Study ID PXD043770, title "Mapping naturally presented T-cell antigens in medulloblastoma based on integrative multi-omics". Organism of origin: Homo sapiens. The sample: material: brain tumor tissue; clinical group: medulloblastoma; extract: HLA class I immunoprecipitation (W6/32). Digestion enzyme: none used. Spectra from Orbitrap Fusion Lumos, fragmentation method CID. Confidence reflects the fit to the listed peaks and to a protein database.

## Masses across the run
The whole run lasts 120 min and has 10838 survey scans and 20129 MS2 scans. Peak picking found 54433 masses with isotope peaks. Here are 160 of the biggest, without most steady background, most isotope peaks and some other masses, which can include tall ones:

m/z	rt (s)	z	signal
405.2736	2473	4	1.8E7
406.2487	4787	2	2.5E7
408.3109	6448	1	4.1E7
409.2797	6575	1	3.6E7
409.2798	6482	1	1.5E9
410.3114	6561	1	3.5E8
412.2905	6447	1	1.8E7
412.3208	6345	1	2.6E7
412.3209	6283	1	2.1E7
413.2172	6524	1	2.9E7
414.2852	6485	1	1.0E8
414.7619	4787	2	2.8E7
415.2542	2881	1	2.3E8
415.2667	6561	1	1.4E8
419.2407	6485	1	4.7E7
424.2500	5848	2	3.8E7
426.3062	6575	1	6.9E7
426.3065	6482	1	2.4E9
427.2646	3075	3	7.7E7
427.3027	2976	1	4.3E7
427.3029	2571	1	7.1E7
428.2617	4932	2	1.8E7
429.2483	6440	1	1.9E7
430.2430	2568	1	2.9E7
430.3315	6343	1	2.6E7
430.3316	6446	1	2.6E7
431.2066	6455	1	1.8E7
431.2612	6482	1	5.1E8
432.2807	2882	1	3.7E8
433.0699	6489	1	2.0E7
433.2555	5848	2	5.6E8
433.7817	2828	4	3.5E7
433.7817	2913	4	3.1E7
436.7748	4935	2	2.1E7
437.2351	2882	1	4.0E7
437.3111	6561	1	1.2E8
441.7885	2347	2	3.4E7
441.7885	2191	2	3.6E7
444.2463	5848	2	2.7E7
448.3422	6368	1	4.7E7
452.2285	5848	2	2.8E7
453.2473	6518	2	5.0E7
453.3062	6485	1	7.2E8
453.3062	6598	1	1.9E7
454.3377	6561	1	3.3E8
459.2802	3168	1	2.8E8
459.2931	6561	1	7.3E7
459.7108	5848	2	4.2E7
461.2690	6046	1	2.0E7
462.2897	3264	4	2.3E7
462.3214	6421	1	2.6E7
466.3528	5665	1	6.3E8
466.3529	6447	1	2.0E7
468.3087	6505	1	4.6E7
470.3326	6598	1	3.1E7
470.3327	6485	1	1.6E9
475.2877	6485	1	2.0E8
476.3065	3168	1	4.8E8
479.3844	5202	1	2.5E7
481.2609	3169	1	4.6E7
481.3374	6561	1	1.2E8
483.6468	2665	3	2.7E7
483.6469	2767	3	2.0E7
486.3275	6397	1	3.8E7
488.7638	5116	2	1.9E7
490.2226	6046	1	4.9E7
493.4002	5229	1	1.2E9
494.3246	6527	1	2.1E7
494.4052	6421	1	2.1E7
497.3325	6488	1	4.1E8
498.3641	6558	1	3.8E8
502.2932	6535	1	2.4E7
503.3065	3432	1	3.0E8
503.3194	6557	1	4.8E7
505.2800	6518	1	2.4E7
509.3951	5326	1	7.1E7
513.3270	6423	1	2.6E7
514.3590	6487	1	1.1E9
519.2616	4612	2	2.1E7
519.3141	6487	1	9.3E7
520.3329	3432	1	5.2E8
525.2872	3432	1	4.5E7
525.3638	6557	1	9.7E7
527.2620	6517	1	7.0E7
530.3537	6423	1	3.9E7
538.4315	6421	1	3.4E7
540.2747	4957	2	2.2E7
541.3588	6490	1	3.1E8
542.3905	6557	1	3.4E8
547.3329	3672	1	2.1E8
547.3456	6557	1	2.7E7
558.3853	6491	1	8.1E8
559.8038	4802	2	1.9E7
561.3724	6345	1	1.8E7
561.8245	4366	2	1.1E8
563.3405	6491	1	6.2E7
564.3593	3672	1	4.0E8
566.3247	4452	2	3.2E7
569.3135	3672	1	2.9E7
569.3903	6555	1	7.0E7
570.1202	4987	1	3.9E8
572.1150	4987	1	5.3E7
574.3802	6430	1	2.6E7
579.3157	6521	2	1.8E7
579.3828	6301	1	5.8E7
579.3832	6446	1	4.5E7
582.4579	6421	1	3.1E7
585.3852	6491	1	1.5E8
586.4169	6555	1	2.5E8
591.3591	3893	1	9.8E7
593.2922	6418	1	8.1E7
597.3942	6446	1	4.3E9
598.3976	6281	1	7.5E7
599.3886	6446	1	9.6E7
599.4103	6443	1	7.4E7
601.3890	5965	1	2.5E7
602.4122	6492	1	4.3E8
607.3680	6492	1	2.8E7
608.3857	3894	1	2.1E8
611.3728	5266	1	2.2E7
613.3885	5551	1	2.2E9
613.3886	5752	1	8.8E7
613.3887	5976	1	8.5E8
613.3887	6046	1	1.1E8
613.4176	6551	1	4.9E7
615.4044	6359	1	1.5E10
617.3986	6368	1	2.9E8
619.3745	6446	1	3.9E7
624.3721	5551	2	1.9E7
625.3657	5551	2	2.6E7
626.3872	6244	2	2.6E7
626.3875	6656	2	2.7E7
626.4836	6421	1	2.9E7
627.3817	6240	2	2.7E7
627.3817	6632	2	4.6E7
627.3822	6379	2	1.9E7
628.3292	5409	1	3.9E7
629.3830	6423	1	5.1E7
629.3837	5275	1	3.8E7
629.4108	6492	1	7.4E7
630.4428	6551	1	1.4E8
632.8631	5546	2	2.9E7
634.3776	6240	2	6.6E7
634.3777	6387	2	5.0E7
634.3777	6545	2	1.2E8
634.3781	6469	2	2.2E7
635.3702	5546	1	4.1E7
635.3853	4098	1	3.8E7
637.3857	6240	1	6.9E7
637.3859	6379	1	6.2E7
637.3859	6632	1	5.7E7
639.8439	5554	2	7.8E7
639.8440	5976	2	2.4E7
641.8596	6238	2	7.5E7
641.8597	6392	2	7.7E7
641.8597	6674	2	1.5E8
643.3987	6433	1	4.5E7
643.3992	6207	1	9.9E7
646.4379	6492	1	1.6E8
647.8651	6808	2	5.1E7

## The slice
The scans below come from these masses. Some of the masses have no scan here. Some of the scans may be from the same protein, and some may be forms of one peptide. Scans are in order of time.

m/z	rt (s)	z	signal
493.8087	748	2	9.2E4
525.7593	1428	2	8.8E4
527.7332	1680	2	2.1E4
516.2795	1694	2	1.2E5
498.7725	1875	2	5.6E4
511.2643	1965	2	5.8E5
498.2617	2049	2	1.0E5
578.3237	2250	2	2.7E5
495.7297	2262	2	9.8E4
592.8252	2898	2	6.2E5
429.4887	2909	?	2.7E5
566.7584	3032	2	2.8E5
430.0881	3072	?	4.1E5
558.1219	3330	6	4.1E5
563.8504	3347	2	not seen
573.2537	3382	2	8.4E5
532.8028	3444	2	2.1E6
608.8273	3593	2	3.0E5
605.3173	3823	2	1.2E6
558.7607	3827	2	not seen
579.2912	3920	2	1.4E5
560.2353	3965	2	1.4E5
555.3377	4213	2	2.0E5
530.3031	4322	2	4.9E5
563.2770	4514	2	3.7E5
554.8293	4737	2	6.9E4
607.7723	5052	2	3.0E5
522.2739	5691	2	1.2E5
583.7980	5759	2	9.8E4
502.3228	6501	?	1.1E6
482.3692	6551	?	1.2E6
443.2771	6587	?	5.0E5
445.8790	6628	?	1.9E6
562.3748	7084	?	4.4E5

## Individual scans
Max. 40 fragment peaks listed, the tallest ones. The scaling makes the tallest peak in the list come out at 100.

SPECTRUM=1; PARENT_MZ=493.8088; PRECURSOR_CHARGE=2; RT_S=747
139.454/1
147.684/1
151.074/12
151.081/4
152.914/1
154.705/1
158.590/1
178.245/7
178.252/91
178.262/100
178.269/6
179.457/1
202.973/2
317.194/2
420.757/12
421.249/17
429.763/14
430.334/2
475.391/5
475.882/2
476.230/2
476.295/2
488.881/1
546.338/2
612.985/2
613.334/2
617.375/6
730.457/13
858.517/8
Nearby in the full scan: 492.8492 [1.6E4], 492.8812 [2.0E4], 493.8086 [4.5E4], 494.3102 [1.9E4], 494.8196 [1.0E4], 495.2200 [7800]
Match: KQLATKAAR (0.95)
From: Histone H3.3 (H3-3A, P84243) (or a close relative)
Fragment ions: 317.194 (y3) | 546.338 (y5) | 617.375 (y6) | 730.457 (y7) | 858.517 (y8) | 429.763 (y8 2+) | 420.757 (y8-H2O 2+) | 421.249 (y8-NH3 2+)

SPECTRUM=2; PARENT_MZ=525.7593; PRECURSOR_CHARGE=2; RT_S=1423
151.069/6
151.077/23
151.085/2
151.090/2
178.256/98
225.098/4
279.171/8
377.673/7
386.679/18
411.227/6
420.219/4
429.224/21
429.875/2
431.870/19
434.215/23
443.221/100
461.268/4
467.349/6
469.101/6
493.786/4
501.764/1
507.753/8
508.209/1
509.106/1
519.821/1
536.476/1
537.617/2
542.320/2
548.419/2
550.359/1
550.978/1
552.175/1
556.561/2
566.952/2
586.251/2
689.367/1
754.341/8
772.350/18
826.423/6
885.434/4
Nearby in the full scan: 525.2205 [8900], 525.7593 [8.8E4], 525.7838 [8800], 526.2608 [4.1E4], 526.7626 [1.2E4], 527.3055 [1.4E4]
Match: SHHHSSVIF (0.99)
From: CD109 antigen (CD109, Q6YHK3)
Fragment ions: 279.171 (y2) | 689.367 (y6) | 826.423 (y7) | 225.098 (b2) | 586.251 (b5) | 772.350 (b7) | 386.679 (b7 2+) | 885.434 (b8) | 443.221 (b8 2+) | 754.341 (b7-H2O) | 377.673 (b7-H2O 2+) | 434.215 (b8-H2O 2+)

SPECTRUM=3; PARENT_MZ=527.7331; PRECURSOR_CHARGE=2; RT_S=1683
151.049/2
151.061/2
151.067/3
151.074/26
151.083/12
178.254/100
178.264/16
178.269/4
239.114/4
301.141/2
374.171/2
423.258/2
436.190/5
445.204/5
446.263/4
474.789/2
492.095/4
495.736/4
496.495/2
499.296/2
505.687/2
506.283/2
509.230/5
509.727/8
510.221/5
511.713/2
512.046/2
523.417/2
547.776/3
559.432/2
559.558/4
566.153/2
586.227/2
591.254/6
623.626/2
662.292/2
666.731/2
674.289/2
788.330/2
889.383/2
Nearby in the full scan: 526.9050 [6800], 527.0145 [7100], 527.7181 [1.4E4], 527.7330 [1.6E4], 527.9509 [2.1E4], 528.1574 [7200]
Match: THQGSYNTF (0.90)
From: T-box transcription factor TBX18 (TBX18, O95935)
Fragment ions: 239.114 (b2) | 674.289 (b6) | 788.330 (b7) | 889.383 (b8) | 436.190 (b8-H2O 2+)

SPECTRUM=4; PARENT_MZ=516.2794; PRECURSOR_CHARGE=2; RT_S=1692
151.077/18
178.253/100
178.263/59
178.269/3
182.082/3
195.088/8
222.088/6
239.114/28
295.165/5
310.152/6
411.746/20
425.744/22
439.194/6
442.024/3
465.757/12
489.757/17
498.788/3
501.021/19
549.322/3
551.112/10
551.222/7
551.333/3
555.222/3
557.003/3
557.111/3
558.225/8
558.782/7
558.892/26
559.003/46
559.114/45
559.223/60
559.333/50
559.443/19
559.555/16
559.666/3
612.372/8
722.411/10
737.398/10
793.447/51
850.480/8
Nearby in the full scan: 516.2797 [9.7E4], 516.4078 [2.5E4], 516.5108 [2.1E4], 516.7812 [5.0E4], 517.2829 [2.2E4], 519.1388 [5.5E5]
Match: THAEKVALY (0.99)
From: Cytochrome c oxidase subunit 4 isoform 2, mitochondrial (COX4I2, Q96KJ9)
Fragment ions: 182.082 (y1) | 295.165 (y2) | 722.411 (y6) | 793.447 (y7) | 465.757 (y8 2+) | 239.114 (b2) | 310.152 (b3) | 439.194 (b4) | 737.398 (b7) | 850.480 (b8) | 425.744 (b8 2+)

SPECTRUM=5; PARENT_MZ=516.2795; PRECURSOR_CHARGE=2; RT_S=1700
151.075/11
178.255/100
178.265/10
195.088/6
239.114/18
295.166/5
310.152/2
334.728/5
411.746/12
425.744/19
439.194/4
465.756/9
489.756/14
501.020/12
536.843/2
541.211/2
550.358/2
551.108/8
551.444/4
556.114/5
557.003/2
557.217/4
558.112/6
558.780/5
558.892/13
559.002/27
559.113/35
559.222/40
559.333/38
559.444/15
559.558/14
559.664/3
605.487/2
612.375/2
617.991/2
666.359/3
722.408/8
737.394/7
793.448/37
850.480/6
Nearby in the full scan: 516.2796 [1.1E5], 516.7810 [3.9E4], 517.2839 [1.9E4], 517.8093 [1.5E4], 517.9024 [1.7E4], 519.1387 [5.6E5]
The same precursor as scan 4 and at about the same time. Recurring here: scan 4's b4, b7, b8, b8 2+, y2, y6, y7 and y8 2+.
Match: THAEKVALY (0.99)
From: Cytochrome c oxidase subunit 4 isoform 2, mitochondrial (COX4I2, Q96KJ9)
Fragment ions: 295.166 (y2) | 722.408 (y6) | 793.448 (y7) | 465.756 (y8 2+) | 239.114 (b2) | 310.152 (b3) | 439.194 (b4) | 666.359 (b6) | 737.394 (b7) | 850.480 (b8) | 425.744 (b8 2+)

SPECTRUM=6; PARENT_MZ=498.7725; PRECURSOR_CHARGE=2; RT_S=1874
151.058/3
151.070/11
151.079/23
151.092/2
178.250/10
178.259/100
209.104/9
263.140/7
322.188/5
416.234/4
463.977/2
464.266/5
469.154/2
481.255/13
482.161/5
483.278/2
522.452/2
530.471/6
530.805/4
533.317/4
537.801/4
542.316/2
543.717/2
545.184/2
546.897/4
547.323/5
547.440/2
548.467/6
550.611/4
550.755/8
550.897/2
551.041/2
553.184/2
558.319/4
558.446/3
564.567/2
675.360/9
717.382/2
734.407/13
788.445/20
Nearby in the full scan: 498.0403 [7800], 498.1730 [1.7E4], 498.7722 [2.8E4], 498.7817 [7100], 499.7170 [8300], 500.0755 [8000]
Match: AHLARANPF (0.99)
From: Solute carrier family 25 member 3 (SLC25A3, Q00325)
Fragment ions: 263.140 (y2) | 675.360 (y6) | 788.445 (y7) | 209.104 (b2) | 322.188 (b3) | 734.407 (b7) | 416.234 (b8 2+) | 717.382 (b7-NH3)

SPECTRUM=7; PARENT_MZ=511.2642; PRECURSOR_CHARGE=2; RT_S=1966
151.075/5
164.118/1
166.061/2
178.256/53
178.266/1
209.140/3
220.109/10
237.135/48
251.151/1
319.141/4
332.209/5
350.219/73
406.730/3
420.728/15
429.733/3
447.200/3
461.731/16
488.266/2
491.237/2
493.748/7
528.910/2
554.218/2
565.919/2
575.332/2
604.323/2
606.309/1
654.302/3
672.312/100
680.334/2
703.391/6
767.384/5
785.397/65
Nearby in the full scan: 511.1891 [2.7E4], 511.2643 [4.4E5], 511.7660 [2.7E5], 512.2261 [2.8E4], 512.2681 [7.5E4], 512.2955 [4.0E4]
Match: VHLPQGAHY (0.99)
From: Integrin alpha-IIb (ITGA2B, P08514)
Fragment ions: 319.141 (y2) | 447.200 (y4) | 672.312 (y6) | 785.397 (y7) | 461.731 (y8 2+) | 237.135 (b2) | 350.219 (b3) | 575.332 (b5) | 703.391 (b7) | 420.728 (b8 2+) | 332.209 (b3-H2O) | 209.140 (a2) | 251.151 (internal HL) | 491.237 (internal PQGAH)

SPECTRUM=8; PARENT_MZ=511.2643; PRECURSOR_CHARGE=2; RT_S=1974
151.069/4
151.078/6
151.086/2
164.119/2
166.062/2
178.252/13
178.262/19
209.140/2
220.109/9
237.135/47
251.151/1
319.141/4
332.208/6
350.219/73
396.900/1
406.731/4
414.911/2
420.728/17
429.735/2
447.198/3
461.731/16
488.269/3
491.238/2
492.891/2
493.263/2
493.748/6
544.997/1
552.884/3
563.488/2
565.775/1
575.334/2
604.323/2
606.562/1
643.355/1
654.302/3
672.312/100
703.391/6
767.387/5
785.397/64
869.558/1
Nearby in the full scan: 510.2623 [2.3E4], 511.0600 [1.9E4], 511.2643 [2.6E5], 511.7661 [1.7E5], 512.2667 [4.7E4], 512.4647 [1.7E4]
Same precursor as scan 7 and at about the same time. The peaks in common include scan 7's b5, b7, b8 2+, y2, y4, y6, y7 and y8 2+.
Match: VHLPQGAHY (0.99)
From: Integrin alpha-IIb (ITGA2B, P08514)
Fragment ions: 319.141 (y2) | 447.198 (y4) | 672.312 (y6) | 785.397 (y7) | 461.731 (y8 2+) | 237.135 (b2) | 350.219 (b3) | 575.334 (b5) | 703.391 (b7) | 420.728 (b8 2+) | 332.208 (b3-H2O) | 209.140 (a2) | 251.151 (internal HL) | 491.238 (internal PQGAH)

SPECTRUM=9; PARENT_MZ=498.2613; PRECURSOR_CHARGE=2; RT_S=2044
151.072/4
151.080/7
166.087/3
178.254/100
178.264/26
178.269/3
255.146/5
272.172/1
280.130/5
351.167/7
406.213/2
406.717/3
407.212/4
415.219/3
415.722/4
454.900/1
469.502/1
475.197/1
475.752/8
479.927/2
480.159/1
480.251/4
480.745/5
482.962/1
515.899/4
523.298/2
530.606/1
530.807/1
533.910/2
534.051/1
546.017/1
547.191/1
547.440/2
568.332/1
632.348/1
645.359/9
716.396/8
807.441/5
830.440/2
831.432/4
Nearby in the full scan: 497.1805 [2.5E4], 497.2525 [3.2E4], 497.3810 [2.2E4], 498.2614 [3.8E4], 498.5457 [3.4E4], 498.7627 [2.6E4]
Match: STKQSIANF (0.99)
From: Calcium-independent phospholipase A2-gamma (PNPLA8, Q9NP80)
Fragment ions: 166.087 (y1) | 280.130 (y2) | 351.167 (y3) | 807.441 (y7) | 645.359 (b6) | 716.396 (b7) | 830.440 (b8) | 415.722 (b8 2+) | 406.717 (b8-H2O 2+) | 407.212 (b8-NH3 2+)

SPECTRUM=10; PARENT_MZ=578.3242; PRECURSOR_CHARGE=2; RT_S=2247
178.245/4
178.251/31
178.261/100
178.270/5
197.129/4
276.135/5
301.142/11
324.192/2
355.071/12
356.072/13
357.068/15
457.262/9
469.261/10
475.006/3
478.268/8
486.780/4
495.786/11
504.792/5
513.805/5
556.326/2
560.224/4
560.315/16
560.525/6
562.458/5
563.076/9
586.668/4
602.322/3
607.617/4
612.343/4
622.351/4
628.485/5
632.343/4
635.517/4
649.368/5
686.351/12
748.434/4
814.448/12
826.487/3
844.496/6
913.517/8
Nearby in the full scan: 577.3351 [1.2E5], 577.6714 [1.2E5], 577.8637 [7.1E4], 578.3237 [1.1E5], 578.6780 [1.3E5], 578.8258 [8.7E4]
Match: EIVKKYTQF (0.99)
From: Bifunctional UDP-N-acetylglucosamine 2-epimerase/N-acetylmannosamine kinase (GNE, Q9Y223)
Fragment ions: 686.351 (y5) | 814.448 (y6) | 913.517 (y7) | 457.262 (y7 2+) | 513.805 (y8 2+) | 495.786 (b8 2+) | 276.135 (y2-H2O) | 324.192 (b3-H2O) | 844.496 (b7-H2O) | 486.780 (b8-H2O 2+)

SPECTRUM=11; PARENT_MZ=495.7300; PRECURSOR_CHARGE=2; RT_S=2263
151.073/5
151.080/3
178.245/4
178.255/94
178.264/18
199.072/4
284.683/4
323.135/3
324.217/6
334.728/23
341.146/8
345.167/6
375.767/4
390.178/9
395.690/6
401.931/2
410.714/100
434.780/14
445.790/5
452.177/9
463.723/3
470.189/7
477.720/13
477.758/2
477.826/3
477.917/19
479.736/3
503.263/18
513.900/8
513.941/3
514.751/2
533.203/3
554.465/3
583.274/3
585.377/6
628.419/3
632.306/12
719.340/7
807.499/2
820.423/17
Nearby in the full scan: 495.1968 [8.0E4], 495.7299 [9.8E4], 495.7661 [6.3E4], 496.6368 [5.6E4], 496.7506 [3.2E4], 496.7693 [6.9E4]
Match: EAASELHSF (0.99)
From: Calcium homeostasis modulator protein 5 (CALHM5, Q8N5C1)
Fragment ions: 390.178 (y3) | 503.263 (y4) | 632.306 (y5) | 719.340 (y6) | 395.690 (y7 2+) | 341.146 (b4-H2O) | 470.189 (b5-H2O) | 583.274 (b6-H2O)

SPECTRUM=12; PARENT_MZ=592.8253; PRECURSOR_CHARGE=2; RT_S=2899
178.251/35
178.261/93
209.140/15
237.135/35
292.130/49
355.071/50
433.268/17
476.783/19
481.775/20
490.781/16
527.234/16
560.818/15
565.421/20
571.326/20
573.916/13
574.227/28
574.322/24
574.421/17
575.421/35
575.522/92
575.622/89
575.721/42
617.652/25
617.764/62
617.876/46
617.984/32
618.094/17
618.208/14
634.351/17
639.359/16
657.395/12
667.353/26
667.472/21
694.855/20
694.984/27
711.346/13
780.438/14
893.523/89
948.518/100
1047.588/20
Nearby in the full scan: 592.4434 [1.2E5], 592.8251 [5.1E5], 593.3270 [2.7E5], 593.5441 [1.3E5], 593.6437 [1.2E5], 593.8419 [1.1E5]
Match: HVNTKSLISW (0.99)
From: Microtubule-actin cross-linking factor 1, isoforms 1/2/3/4/5 (MACF1, Q9UPN3)
Fragment ions: 292.130 (y2) | 948.518 (y8) | 1047.588 (y9) | 237.135 (b2) | 667.353 (b6) | 780.438 (b7) | 893.523 (b8) | 490.781 (b9 2+) | 481.775 (b9-H2O 2+) | 209.140 (a2) | 639.359 (a6)

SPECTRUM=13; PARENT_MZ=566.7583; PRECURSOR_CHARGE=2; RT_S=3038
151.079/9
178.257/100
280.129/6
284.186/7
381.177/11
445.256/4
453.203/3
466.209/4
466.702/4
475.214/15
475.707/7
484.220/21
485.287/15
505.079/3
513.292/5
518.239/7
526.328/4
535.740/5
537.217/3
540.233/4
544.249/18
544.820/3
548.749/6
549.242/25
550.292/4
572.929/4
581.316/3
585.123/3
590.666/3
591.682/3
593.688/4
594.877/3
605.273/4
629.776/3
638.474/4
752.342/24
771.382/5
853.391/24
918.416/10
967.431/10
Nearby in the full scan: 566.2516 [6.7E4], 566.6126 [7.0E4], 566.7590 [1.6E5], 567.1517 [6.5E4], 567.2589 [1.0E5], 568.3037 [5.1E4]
Match: DVM[+15.9949]RSFTNF (0.99)
From: Vacuolar protein sorting-associated protein 52 homolog (VPS52, Q8N1B4)
Fragment ions: 280.129 (y2) | 381.177 (y3) | 771.382 (y6) | 918.416 (y7) | 518.239 (b4) | 605.273 (b5) | 752.342 (b6) | 853.391 (b7) | 967.431 (b8) | 484.220 (b8 2+) | 475.214 (b8-H2O 2+) | 475.707 (b8-NH3 2+)

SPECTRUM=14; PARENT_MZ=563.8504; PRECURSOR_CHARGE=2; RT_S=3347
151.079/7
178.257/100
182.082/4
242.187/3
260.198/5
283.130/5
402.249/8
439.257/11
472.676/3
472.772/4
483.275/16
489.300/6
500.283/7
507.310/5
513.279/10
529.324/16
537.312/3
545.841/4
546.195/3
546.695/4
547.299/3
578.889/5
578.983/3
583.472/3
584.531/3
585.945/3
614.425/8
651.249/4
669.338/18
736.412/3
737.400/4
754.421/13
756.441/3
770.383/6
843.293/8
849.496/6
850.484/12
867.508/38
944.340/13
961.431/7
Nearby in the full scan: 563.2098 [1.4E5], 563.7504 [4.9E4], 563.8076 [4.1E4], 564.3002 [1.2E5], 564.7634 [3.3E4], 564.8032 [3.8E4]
Match: QRLDLQIKL (0.90)
From: LysM and putative peptidoglycan-binding domain-containing protein 2 (LYSMD2, Q8IV50)
Fragment ions: 260.198 (y2) | 614.425 (y5) | 513.279 (b4) | 754.421 (b6) | 867.508 (b7) | 242.187 (y2-H2O) | 736.412 (b6-H2O) | 737.400 (b6-NH3) | 849.496 (b7-H2O) | 850.484 (b7-NH3) | 489.300 (b8-H2O 2+)

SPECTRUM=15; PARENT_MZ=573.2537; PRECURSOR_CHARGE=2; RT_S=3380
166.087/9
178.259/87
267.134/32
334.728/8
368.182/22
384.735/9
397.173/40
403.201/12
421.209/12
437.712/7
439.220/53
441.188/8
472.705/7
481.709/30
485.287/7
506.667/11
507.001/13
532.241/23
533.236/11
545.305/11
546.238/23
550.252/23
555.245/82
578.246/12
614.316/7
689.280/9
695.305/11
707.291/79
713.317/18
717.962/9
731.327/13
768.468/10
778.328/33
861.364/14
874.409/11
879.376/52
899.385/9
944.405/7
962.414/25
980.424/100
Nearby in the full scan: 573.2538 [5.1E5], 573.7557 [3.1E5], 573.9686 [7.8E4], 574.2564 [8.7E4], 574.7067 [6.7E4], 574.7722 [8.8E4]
Match: EVADYEATTF (0.99)
From: Translocon-associated protein subunit gamma (SSR3, Q9UNL2)
Fragment ions: 166.087 (y1) | 267.134 (y2) | 368.182 (y3) | 439.220 (y4) | 731.327 (y6) | 578.246 (b5) | 707.291 (b6) | 778.328 (b7) | 879.376 (b8) | 980.424 (b9) | 421.209 (y4-H2O) | 550.252 (y5-H2O) | 713.317 (y6-H2O) | 899.385 (y8-H2O) | 397.173 (b4-H2O) | 689.280 (b6-H2O) | 861.364 (b8-H2O) | 962.414 (b9-H2O)

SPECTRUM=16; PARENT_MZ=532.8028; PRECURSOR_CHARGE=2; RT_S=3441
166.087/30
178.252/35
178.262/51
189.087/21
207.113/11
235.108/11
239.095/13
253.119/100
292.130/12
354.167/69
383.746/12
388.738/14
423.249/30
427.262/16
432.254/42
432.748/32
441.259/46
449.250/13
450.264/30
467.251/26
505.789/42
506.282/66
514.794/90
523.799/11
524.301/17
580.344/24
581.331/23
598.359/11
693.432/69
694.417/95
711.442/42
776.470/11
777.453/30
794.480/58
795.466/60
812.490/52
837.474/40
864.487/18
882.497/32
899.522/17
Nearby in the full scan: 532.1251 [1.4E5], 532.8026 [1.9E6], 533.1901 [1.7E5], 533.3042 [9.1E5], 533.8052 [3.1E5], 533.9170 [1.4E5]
Match: QVKELLTSF (0.99)
From: Splicing factor U2AF 65 kDa subunit (U2AF2, P26368)
Fragment ions: 166.087 (y1) | 253.119 (y2) | 354.167 (y3) | 467.251 (y4) | 837.474 (y7) | 598.359 (b5) | 711.442 (b6) | 812.490 (b7) | 899.522 (b8) | 450.264 (b8 2+) | 235.108 (y2-H2O) | 581.331 (b5-NH3) | 693.432 (b6-H2O) | 694.417 (b6-NH3) | 794.480 (b7-H2O) | 795.466 (b7-NH3) | 882.497 (b8-NH3) | 441.259 (b8-H2O 2+) | 523.799 (parent-H2O 2+) | 189.087 (internal TS)

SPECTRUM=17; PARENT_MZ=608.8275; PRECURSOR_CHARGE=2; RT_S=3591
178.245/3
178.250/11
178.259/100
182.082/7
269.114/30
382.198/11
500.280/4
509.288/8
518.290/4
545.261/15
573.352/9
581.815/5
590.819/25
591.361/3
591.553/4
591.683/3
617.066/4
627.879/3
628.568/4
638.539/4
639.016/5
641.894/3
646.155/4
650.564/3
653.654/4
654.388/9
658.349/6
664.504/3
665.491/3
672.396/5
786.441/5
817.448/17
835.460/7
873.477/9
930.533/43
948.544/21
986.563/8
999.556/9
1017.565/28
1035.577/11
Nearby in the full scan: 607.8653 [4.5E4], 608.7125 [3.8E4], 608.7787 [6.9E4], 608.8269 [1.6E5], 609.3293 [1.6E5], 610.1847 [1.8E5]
Match: ETLSKIYLSY (0.99)
From: Vacuolar protein sorting-associated protein 52 homolog (VPS52, Q8N1B4)
Fragment ions: 182.082 (y1) | 269.114 (y2) | 382.198 (y3) | 545.261 (y4) | 658.349 (y5) | 786.441 (y6) | 873.477 (y7) | 986.563 (y8) | 672.396 (b6) | 835.460 (b7) | 948.544 (b8) | 1035.577 (b9) | 518.290 (b9 2+) | 654.388 (b6-H2O) | 817.448 (b7-H2O) | 930.533 (b8-H2O) | 1017.565 (b9-H2O) | 509.288 (b9-H2O 2+)

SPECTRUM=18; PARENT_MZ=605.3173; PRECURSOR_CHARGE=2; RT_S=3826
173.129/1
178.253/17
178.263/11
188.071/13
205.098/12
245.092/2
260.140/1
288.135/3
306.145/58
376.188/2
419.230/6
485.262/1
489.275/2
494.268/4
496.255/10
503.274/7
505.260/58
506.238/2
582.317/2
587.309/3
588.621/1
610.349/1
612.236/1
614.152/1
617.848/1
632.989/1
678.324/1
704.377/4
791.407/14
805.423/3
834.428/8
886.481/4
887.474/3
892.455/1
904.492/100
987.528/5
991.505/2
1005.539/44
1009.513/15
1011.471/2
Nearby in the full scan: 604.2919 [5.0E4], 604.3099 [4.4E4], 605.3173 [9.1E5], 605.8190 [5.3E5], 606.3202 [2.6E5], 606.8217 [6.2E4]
Match: SLPEHNLITW (0.99)
From: MAU2 chromatid cohesion factor homolog (MAU2, Q9Y6X3)
Fragment ions: 205.098 (y1) | 306.145 (y2) | 419.230 (y3) | 1009.513 (y8) | 505.260 (y8 2+) | 678.324 (b6) | 791.407 (b7) | 904.492 (b8) | 1005.539 (b9) | 503.274 (b9 2+) | 288.135 (y2-H2O) | 991.505 (y8-H2O) | 496.255 (y8-H2O 2+) | 886.481 (b8-H2O) | 987.528 (b9-H2O) | 494.268 (b9-H2O 2+) | 173.129 (a2) | 704.377 (internal PEHNLI)

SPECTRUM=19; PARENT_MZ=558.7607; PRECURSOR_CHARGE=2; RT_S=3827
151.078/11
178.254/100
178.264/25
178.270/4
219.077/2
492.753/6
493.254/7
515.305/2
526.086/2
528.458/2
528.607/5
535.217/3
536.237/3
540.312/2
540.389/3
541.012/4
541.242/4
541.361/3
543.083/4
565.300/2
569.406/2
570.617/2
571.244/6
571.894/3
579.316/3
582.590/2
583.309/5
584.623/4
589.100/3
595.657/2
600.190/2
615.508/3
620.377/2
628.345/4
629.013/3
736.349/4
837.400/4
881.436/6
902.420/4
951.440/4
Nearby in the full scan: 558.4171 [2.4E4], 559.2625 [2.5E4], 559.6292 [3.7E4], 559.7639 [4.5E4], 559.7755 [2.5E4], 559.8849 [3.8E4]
Against scan 13, the neutral mass is about 16.00 Da lighter. Moved by the same mass: scan 13's b6 to 736.349, b7 to 837.400, b8 to 951.440, y7 to 902.420.
Match: DVMRSFTNF (0.90)
From: Vacuolar protein sorting-associated protein 52 homolog (VPS52, Q8N1B4)
Fragment ions: 902.420 (y7) | 736.349 (b6) | 837.400 (b7) | 951.440 (b8)

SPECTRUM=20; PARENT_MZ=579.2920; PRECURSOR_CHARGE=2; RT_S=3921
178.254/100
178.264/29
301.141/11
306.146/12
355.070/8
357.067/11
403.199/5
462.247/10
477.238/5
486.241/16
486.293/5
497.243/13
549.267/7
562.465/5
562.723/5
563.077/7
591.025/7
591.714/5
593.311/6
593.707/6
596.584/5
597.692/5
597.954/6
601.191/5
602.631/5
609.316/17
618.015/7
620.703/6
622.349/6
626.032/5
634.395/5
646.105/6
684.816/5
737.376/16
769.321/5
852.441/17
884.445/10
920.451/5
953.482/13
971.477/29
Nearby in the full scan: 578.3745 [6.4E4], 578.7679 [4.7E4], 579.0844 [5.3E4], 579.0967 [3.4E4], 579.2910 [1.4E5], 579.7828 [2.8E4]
Match: SVSFQFRTW (0.99)
From: Contactin-associated protein-like 5 (CNTNAP5, Q8WYK1) (or a close relative)
Fragment ions: 306.146 (y2) | 462.247 (y3) | 609.316 (y4) | 737.376 (y5) | 884.445 (y6) | 971.477 (y7) | 486.241 (y7 2+) | 549.267 (b5) | 852.441 (b7) | 953.482 (b8) | 403.199 (b4-H2O)

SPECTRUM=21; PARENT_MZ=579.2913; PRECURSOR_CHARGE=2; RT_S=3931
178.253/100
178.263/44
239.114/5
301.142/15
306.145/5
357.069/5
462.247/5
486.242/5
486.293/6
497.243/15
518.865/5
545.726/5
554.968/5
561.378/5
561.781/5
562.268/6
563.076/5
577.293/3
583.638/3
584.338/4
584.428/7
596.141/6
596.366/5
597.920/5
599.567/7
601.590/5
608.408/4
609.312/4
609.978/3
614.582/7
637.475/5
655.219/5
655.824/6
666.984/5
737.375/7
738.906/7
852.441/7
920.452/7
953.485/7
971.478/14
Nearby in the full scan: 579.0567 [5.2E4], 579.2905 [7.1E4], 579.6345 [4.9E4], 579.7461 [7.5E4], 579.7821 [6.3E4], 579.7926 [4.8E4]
Same precursor as scan 20 and at about the same time. Shared peaks include that scan's b7, b8, y2, y3, y4, y5, y7 and y7 2+.
Match: SVSFQFRTW (0.90)
From: Contactin-associated protein-like 5 (CNTNAP5, Q8WYK1) (or a close relative)
Fragment ions: 306.145 (y2) | 462.247 (y3) | 609.312 (y4) | 737.375 (y5) | 971.478 (y7) | 486.242 (y7 2+) | 852.441 (b7) | 953.485 (b8)

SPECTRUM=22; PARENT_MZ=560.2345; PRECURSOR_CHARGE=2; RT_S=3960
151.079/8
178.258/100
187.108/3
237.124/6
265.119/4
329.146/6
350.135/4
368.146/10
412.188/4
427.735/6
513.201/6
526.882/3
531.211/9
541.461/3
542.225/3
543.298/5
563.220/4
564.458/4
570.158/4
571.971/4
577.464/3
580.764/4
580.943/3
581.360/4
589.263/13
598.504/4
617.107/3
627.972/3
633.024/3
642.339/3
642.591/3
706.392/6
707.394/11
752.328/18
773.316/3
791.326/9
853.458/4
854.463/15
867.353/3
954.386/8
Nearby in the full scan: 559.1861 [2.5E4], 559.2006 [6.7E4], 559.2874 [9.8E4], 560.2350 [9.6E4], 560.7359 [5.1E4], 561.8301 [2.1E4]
Match: DVNPYYDSF (0.99)
From: Leucine--tRNA ligase, cytoplasmic (LARS1, Q9P2J5)
Fragment ions: 368.146 (y3) | 531.211 (y4) | 791.326 (y6) | 329.146 (b3) | 589.263 (b5) | 752.328 (b6) | 867.353 (b7) | 954.386 (b8) | 350.135 (y3-H2O) | 513.201 (y4-H2O) | 773.316 (y6-H2O) | 187.108 (a2)

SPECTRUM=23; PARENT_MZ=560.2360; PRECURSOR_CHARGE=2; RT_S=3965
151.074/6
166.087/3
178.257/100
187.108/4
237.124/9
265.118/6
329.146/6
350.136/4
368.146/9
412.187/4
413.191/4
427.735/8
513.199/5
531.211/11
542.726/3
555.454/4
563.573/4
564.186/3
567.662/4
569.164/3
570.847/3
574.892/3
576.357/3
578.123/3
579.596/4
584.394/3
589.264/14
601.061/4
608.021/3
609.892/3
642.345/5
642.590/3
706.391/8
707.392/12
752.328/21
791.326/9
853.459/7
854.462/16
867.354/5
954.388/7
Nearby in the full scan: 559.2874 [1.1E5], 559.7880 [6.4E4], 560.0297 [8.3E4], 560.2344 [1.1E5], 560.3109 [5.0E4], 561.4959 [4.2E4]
The same precursor as scan 22 and at about the same time. Shared peaks include that scan's b3, b5, b6, b7, b8, y3, y4 and y6.
Match: DVNPYYDSF (0.99)
From: Leucine--tRNA ligase, cytoplasmic (LARS1, Q9P2J5)
Fragment ions: 166.087 (y1) | 368.146 (y3) | 531.211 (y4) | 791.326 (y6) | 329.146 (b3) | 589.264 (b5) | 752.328 (b6) | 867.354 (b7) | 954.388 (b8) | 350.136 (y3-H2O) | 513.199 (y4-H2O) | 187.108 (a2)

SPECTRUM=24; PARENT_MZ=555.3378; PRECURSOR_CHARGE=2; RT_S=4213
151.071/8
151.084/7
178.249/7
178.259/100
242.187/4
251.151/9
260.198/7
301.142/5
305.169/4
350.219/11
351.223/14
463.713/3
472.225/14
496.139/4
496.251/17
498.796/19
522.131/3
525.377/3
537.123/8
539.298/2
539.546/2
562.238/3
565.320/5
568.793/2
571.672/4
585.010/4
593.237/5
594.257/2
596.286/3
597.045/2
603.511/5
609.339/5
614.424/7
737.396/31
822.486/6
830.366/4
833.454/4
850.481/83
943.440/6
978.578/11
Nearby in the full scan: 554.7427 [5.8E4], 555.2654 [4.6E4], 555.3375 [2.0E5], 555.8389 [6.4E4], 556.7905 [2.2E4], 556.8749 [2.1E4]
Against scan 14, the neutral mass is about 17.03 Da lighter. Recurring here: that scan's y2 and y5. Moved by the same mass: scan 14's b4 to 496.251, b6 to 737.396, b7 to 850.481.
Match: [-17.0265]-QRLDLQIKL (0.99)
From: LysM and putative peptidoglycan-binding domain-containing protein 2 (LYSMD2, Q8IV50)
Fragment ions: 260.198 (y2) | 614.424 (y5) | 496.251 (b4) | 609.339 (b5) | 305.169 (b5 2+) | 737.396 (b6) | 850.481 (b7) | 978.578 (b8) | 242.187 (y2-H2O) | 833.454 (b7-NH3) | 822.486 (a7)

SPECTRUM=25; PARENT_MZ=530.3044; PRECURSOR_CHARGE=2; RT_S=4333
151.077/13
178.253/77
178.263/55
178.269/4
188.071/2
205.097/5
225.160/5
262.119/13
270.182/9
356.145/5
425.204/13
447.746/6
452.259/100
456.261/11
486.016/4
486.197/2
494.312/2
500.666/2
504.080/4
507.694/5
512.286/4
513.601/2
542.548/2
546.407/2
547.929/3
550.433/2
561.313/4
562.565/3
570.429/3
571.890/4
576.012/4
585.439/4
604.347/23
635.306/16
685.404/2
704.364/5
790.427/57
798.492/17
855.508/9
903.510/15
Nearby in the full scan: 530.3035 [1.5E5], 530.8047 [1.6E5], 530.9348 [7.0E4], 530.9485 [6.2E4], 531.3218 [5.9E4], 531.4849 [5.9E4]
Match: GVIWKTIGW (0.99)
From: Mitofusin-1 (MFN1, Q8IWA4)
Fragment ions: 205.097 (y1) | 262.119 (y2) | 604.347 (y5) | 790.427 (y6) | 903.510 (y7) | 452.259 (y7 2+) | 270.182 (b3) | 456.261 (b4) | 685.404 (b6) | 798.492 (b7) | 855.508 (b8)

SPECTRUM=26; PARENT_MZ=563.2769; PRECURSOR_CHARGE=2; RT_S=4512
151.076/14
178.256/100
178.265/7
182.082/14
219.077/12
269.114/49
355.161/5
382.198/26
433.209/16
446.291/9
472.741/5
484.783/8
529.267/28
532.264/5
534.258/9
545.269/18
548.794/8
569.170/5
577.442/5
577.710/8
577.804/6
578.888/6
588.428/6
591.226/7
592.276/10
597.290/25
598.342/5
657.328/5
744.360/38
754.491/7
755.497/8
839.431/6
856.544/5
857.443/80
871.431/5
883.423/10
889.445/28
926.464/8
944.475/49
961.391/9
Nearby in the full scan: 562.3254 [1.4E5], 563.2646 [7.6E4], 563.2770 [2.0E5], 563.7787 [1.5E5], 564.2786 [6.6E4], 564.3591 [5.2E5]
Match: EIPEQFLSY (0.99)
From: Copine-8 (CPNE8, Q86YQ8)
Fragment ions: 182.082 (y1) | 269.114 (y2) | 382.198 (y3) | 529.267 (y4) | 657.328 (y5) | 883.423 (y7) | 597.290 (b5) | 744.360 (b6) | 857.443 (b7) | 944.475 (b8) | 839.431 (b7-H2O) | 926.464 (b8-H2O) | 355.161 (internal PEQ)

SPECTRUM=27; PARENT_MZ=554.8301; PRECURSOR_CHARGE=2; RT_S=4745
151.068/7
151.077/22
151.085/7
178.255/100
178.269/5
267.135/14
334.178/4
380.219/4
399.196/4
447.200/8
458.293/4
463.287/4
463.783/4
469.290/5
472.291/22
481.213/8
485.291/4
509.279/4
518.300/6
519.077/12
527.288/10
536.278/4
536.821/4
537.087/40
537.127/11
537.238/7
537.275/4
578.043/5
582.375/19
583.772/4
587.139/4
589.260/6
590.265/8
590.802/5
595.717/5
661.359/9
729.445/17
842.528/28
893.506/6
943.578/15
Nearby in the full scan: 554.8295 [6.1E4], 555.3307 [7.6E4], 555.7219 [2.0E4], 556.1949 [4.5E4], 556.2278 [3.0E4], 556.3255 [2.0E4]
Match: ARIQIFLTF (0.99)
From: Cystine/glutamate transporter (SLC7A11, Q9UPY5)
Fragment ions: 267.135 (y2) | 380.219 (y3) | 527.288 (y4) | 469.290 (b4) | 582.375 (b5) | 729.445 (b6) | 842.528 (b7) | 943.578 (b8) | 472.291 (b8 2+) | 509.279 (y4-H2O) | 463.287 (b8-H2O 2+) | 463.783 (b8-NH3 2+)

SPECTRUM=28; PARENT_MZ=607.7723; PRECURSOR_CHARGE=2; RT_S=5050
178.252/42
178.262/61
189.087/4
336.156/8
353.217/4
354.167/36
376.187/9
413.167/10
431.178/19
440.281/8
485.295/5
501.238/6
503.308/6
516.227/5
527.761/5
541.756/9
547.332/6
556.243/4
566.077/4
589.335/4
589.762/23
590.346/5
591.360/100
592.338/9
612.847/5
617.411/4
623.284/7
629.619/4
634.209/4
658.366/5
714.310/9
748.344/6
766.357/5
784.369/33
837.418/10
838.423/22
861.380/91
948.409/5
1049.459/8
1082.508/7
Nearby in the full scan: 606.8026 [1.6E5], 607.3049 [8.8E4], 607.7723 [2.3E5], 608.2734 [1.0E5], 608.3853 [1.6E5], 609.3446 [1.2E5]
Match: ETAEPWFSTF (0.99)
From: TBC1 domain family member 5 (TBC1D5, Q92609)
Fragment ions: 354.167 (y3) | 501.238 (y4) | 784.369 (y6) | 431.178 (b4) | 714.310 (b6) | 861.380 (b7) | 948.409 (b8) | 1049.459 (b9) | 336.156 (y3-H2O) | 766.357 (y6-H2O) | 413.167 (b4-H2O)

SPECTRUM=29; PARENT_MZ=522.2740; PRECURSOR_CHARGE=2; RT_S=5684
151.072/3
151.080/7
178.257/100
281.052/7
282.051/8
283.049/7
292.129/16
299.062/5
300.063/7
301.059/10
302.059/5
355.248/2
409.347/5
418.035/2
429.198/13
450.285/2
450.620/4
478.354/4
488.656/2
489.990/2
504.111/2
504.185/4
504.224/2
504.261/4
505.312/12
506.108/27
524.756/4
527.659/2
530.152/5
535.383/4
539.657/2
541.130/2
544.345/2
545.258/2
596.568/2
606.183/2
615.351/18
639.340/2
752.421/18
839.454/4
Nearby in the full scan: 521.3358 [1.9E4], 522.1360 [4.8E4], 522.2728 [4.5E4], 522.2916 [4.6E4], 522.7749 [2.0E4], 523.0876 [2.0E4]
Match: DALEPLLSW (0.99)
From: Microtubule-actin cross-linking factor 1, isoforms 1/2/3/4/5 (MACF1, Q9UPN3)
Fragment ions: 292.129 (y2) | 615.351 (y5) | 429.198 (b4) | 639.340 (b6) | 752.421 (b7) | 839.454 (b8)

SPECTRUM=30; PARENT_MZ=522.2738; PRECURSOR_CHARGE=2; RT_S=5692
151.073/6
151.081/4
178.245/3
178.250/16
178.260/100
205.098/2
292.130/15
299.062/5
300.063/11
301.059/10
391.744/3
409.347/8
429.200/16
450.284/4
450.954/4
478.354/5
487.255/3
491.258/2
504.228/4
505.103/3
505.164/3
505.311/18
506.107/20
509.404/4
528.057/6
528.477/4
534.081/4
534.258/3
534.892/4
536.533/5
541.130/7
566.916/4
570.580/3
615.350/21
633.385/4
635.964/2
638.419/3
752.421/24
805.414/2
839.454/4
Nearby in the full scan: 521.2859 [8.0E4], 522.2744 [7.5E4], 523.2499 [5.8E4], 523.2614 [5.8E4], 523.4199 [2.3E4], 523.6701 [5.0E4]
Same precursor as scan 29 and at about the same time. The peaks in common include scan 29's b4, b7, b8, y2 and y5.
Match: DALEPLLSW (0.90)
From: Microtubule-actin cross-linking factor 1, isoforms 1/2/3/4/5 (MACF1, Q9UPN3)
Fragment ions: 205.098 (y1) | 292.130 (y2) | 615.350 (y5) | 429.200 (b4) | 752.421 (b7) | 839.454 (b8)

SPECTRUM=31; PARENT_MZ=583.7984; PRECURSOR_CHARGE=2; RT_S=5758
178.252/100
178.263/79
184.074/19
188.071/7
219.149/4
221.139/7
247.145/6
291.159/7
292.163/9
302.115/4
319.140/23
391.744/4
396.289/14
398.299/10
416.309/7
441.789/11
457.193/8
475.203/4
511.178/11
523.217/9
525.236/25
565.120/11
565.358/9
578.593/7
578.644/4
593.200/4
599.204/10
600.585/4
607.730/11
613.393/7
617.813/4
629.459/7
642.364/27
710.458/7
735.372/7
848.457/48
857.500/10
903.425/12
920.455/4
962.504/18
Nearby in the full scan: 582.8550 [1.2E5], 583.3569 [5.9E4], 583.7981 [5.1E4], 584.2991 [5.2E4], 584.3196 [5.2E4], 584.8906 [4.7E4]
Match: FVYDPLLNW (0.99)
From: Serine/threonine-protein kinase mTOR (MTOR, P42345)
Fragment ions: 319.140 (y2) | 642.364 (y5) | 920.455 (y7) | 247.145 (b2) | 525.236 (b4) | 735.372 (b6) | 848.457 (b7) | 962.504 (b8) | 302.115 (y2-NH3) | 903.425 (y7-NH3) | 219.149 (a2)

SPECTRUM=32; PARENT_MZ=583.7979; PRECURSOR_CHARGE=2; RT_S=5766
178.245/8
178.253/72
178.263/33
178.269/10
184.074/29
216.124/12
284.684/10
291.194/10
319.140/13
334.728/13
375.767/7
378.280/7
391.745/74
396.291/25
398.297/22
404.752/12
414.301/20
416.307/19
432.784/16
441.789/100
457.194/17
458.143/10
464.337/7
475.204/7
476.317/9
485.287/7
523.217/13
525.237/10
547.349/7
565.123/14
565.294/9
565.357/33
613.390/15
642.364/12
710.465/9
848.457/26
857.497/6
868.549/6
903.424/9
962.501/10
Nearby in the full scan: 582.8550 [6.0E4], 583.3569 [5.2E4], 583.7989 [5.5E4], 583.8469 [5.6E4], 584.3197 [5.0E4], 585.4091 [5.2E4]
The same precursor as scan 31 and at about the same time. Recurring here: that scan's b4, b7, b8, y2 and y5.
Match: FVYDPLLNW (0.90)
From: Serine/threonine-protein kinase mTOR (MTOR, P42345)
Fragment ions: 319.140 (y2) | 642.364 (y5) | 525.237 (b4) | 848.457 (b7) | 962.501 (b8) | 903.424 (y7-NH3)

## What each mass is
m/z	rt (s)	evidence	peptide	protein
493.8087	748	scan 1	KQLATKAAR	H3-3A (or a close relative)
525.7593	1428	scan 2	SHHHSSVIF	CD109
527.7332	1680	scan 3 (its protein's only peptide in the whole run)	THQGSYNTF	TBX18 (rests on one peptide)
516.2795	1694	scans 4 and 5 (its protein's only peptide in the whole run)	THAEKVALY	COX4I2 (rests on one peptide)
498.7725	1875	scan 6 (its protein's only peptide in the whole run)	AHLARANPF	SLC25A3 (rests on one peptide)
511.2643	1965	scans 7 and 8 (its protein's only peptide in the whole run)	VHLPQGAHY	ITGA2B (rests on one peptide)
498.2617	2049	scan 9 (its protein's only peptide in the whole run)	STKQSIANF	PNPLA8 (rests on one peptide)
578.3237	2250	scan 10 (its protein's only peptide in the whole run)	EIVKKYTQF	GNE (rests on one peptide)
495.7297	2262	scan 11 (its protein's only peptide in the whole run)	EAASELHSF	CALHM5 (rests on one peptide)
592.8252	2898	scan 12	HVNTKSLISW	MACF1
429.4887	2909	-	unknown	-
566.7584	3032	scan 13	DVM[+15.9949]RSFTNF	VPS52
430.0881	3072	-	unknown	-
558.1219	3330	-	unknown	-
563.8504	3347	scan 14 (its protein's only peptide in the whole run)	QRLDLQIKL	LYSMD2 (rests on one peptide)
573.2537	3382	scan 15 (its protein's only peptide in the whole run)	EVADYEATTF	SSR3 (rests on one peptide)
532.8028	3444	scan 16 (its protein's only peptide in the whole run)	QVKELLTSF	U2AF2 (rests on one peptide)
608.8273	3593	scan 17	ETLSKIYLSY	VPS52
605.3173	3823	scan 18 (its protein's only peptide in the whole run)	SLPEHNLITW	MAU2 (rests on one peptide)
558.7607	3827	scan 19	DVMRSFTNF	VPS52
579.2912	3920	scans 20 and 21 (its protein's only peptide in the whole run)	SVSFQFRTW	CNTNAP5 (or a close relative) (rests on one peptide)
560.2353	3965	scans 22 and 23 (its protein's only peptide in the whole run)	DVNPYYDSF	LARS1 (rests on one peptide)
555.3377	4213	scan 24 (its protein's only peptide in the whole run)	[-17.0265]-QRLDLQIKL	LYSMD2 (rests on one peptide)
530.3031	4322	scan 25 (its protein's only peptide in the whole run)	GVIWKTIGW	MFN1 (rests on one peptide)
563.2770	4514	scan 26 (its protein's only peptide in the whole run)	EIPEQFLSY	CPNE8 (rests on one peptide)
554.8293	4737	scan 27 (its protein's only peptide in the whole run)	ARIQIFLTF	SLC7A11 (rests on one peptide)
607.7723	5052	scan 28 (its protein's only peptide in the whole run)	ETAEPWFSTF	TBC1D5 (rests on one peptide)
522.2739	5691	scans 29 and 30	DALEPLLSW	MACF1
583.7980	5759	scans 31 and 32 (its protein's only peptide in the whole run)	FVYDPLLNW	MTOR (rests on one peptide)
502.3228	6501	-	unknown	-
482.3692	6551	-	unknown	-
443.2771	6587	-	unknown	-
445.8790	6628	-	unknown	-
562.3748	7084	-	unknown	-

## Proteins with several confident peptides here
- Scans 12, 29 and 30: 2 peptides of Microtubule-actin cross-linking factor 1, isoforms 1/2/3/4/5 (MACF1, Q9UPN3). These scans cover residues 951-960 and 5351-5359 of its 7388 residues.
- Scans 13, 17 and 19: 2 peptides of Vacuolar protein sorting-associated protein 52 homolog (VPS52, Q8N1B4). These scans cover residues 290-299 and 659-667 of its 723 residues.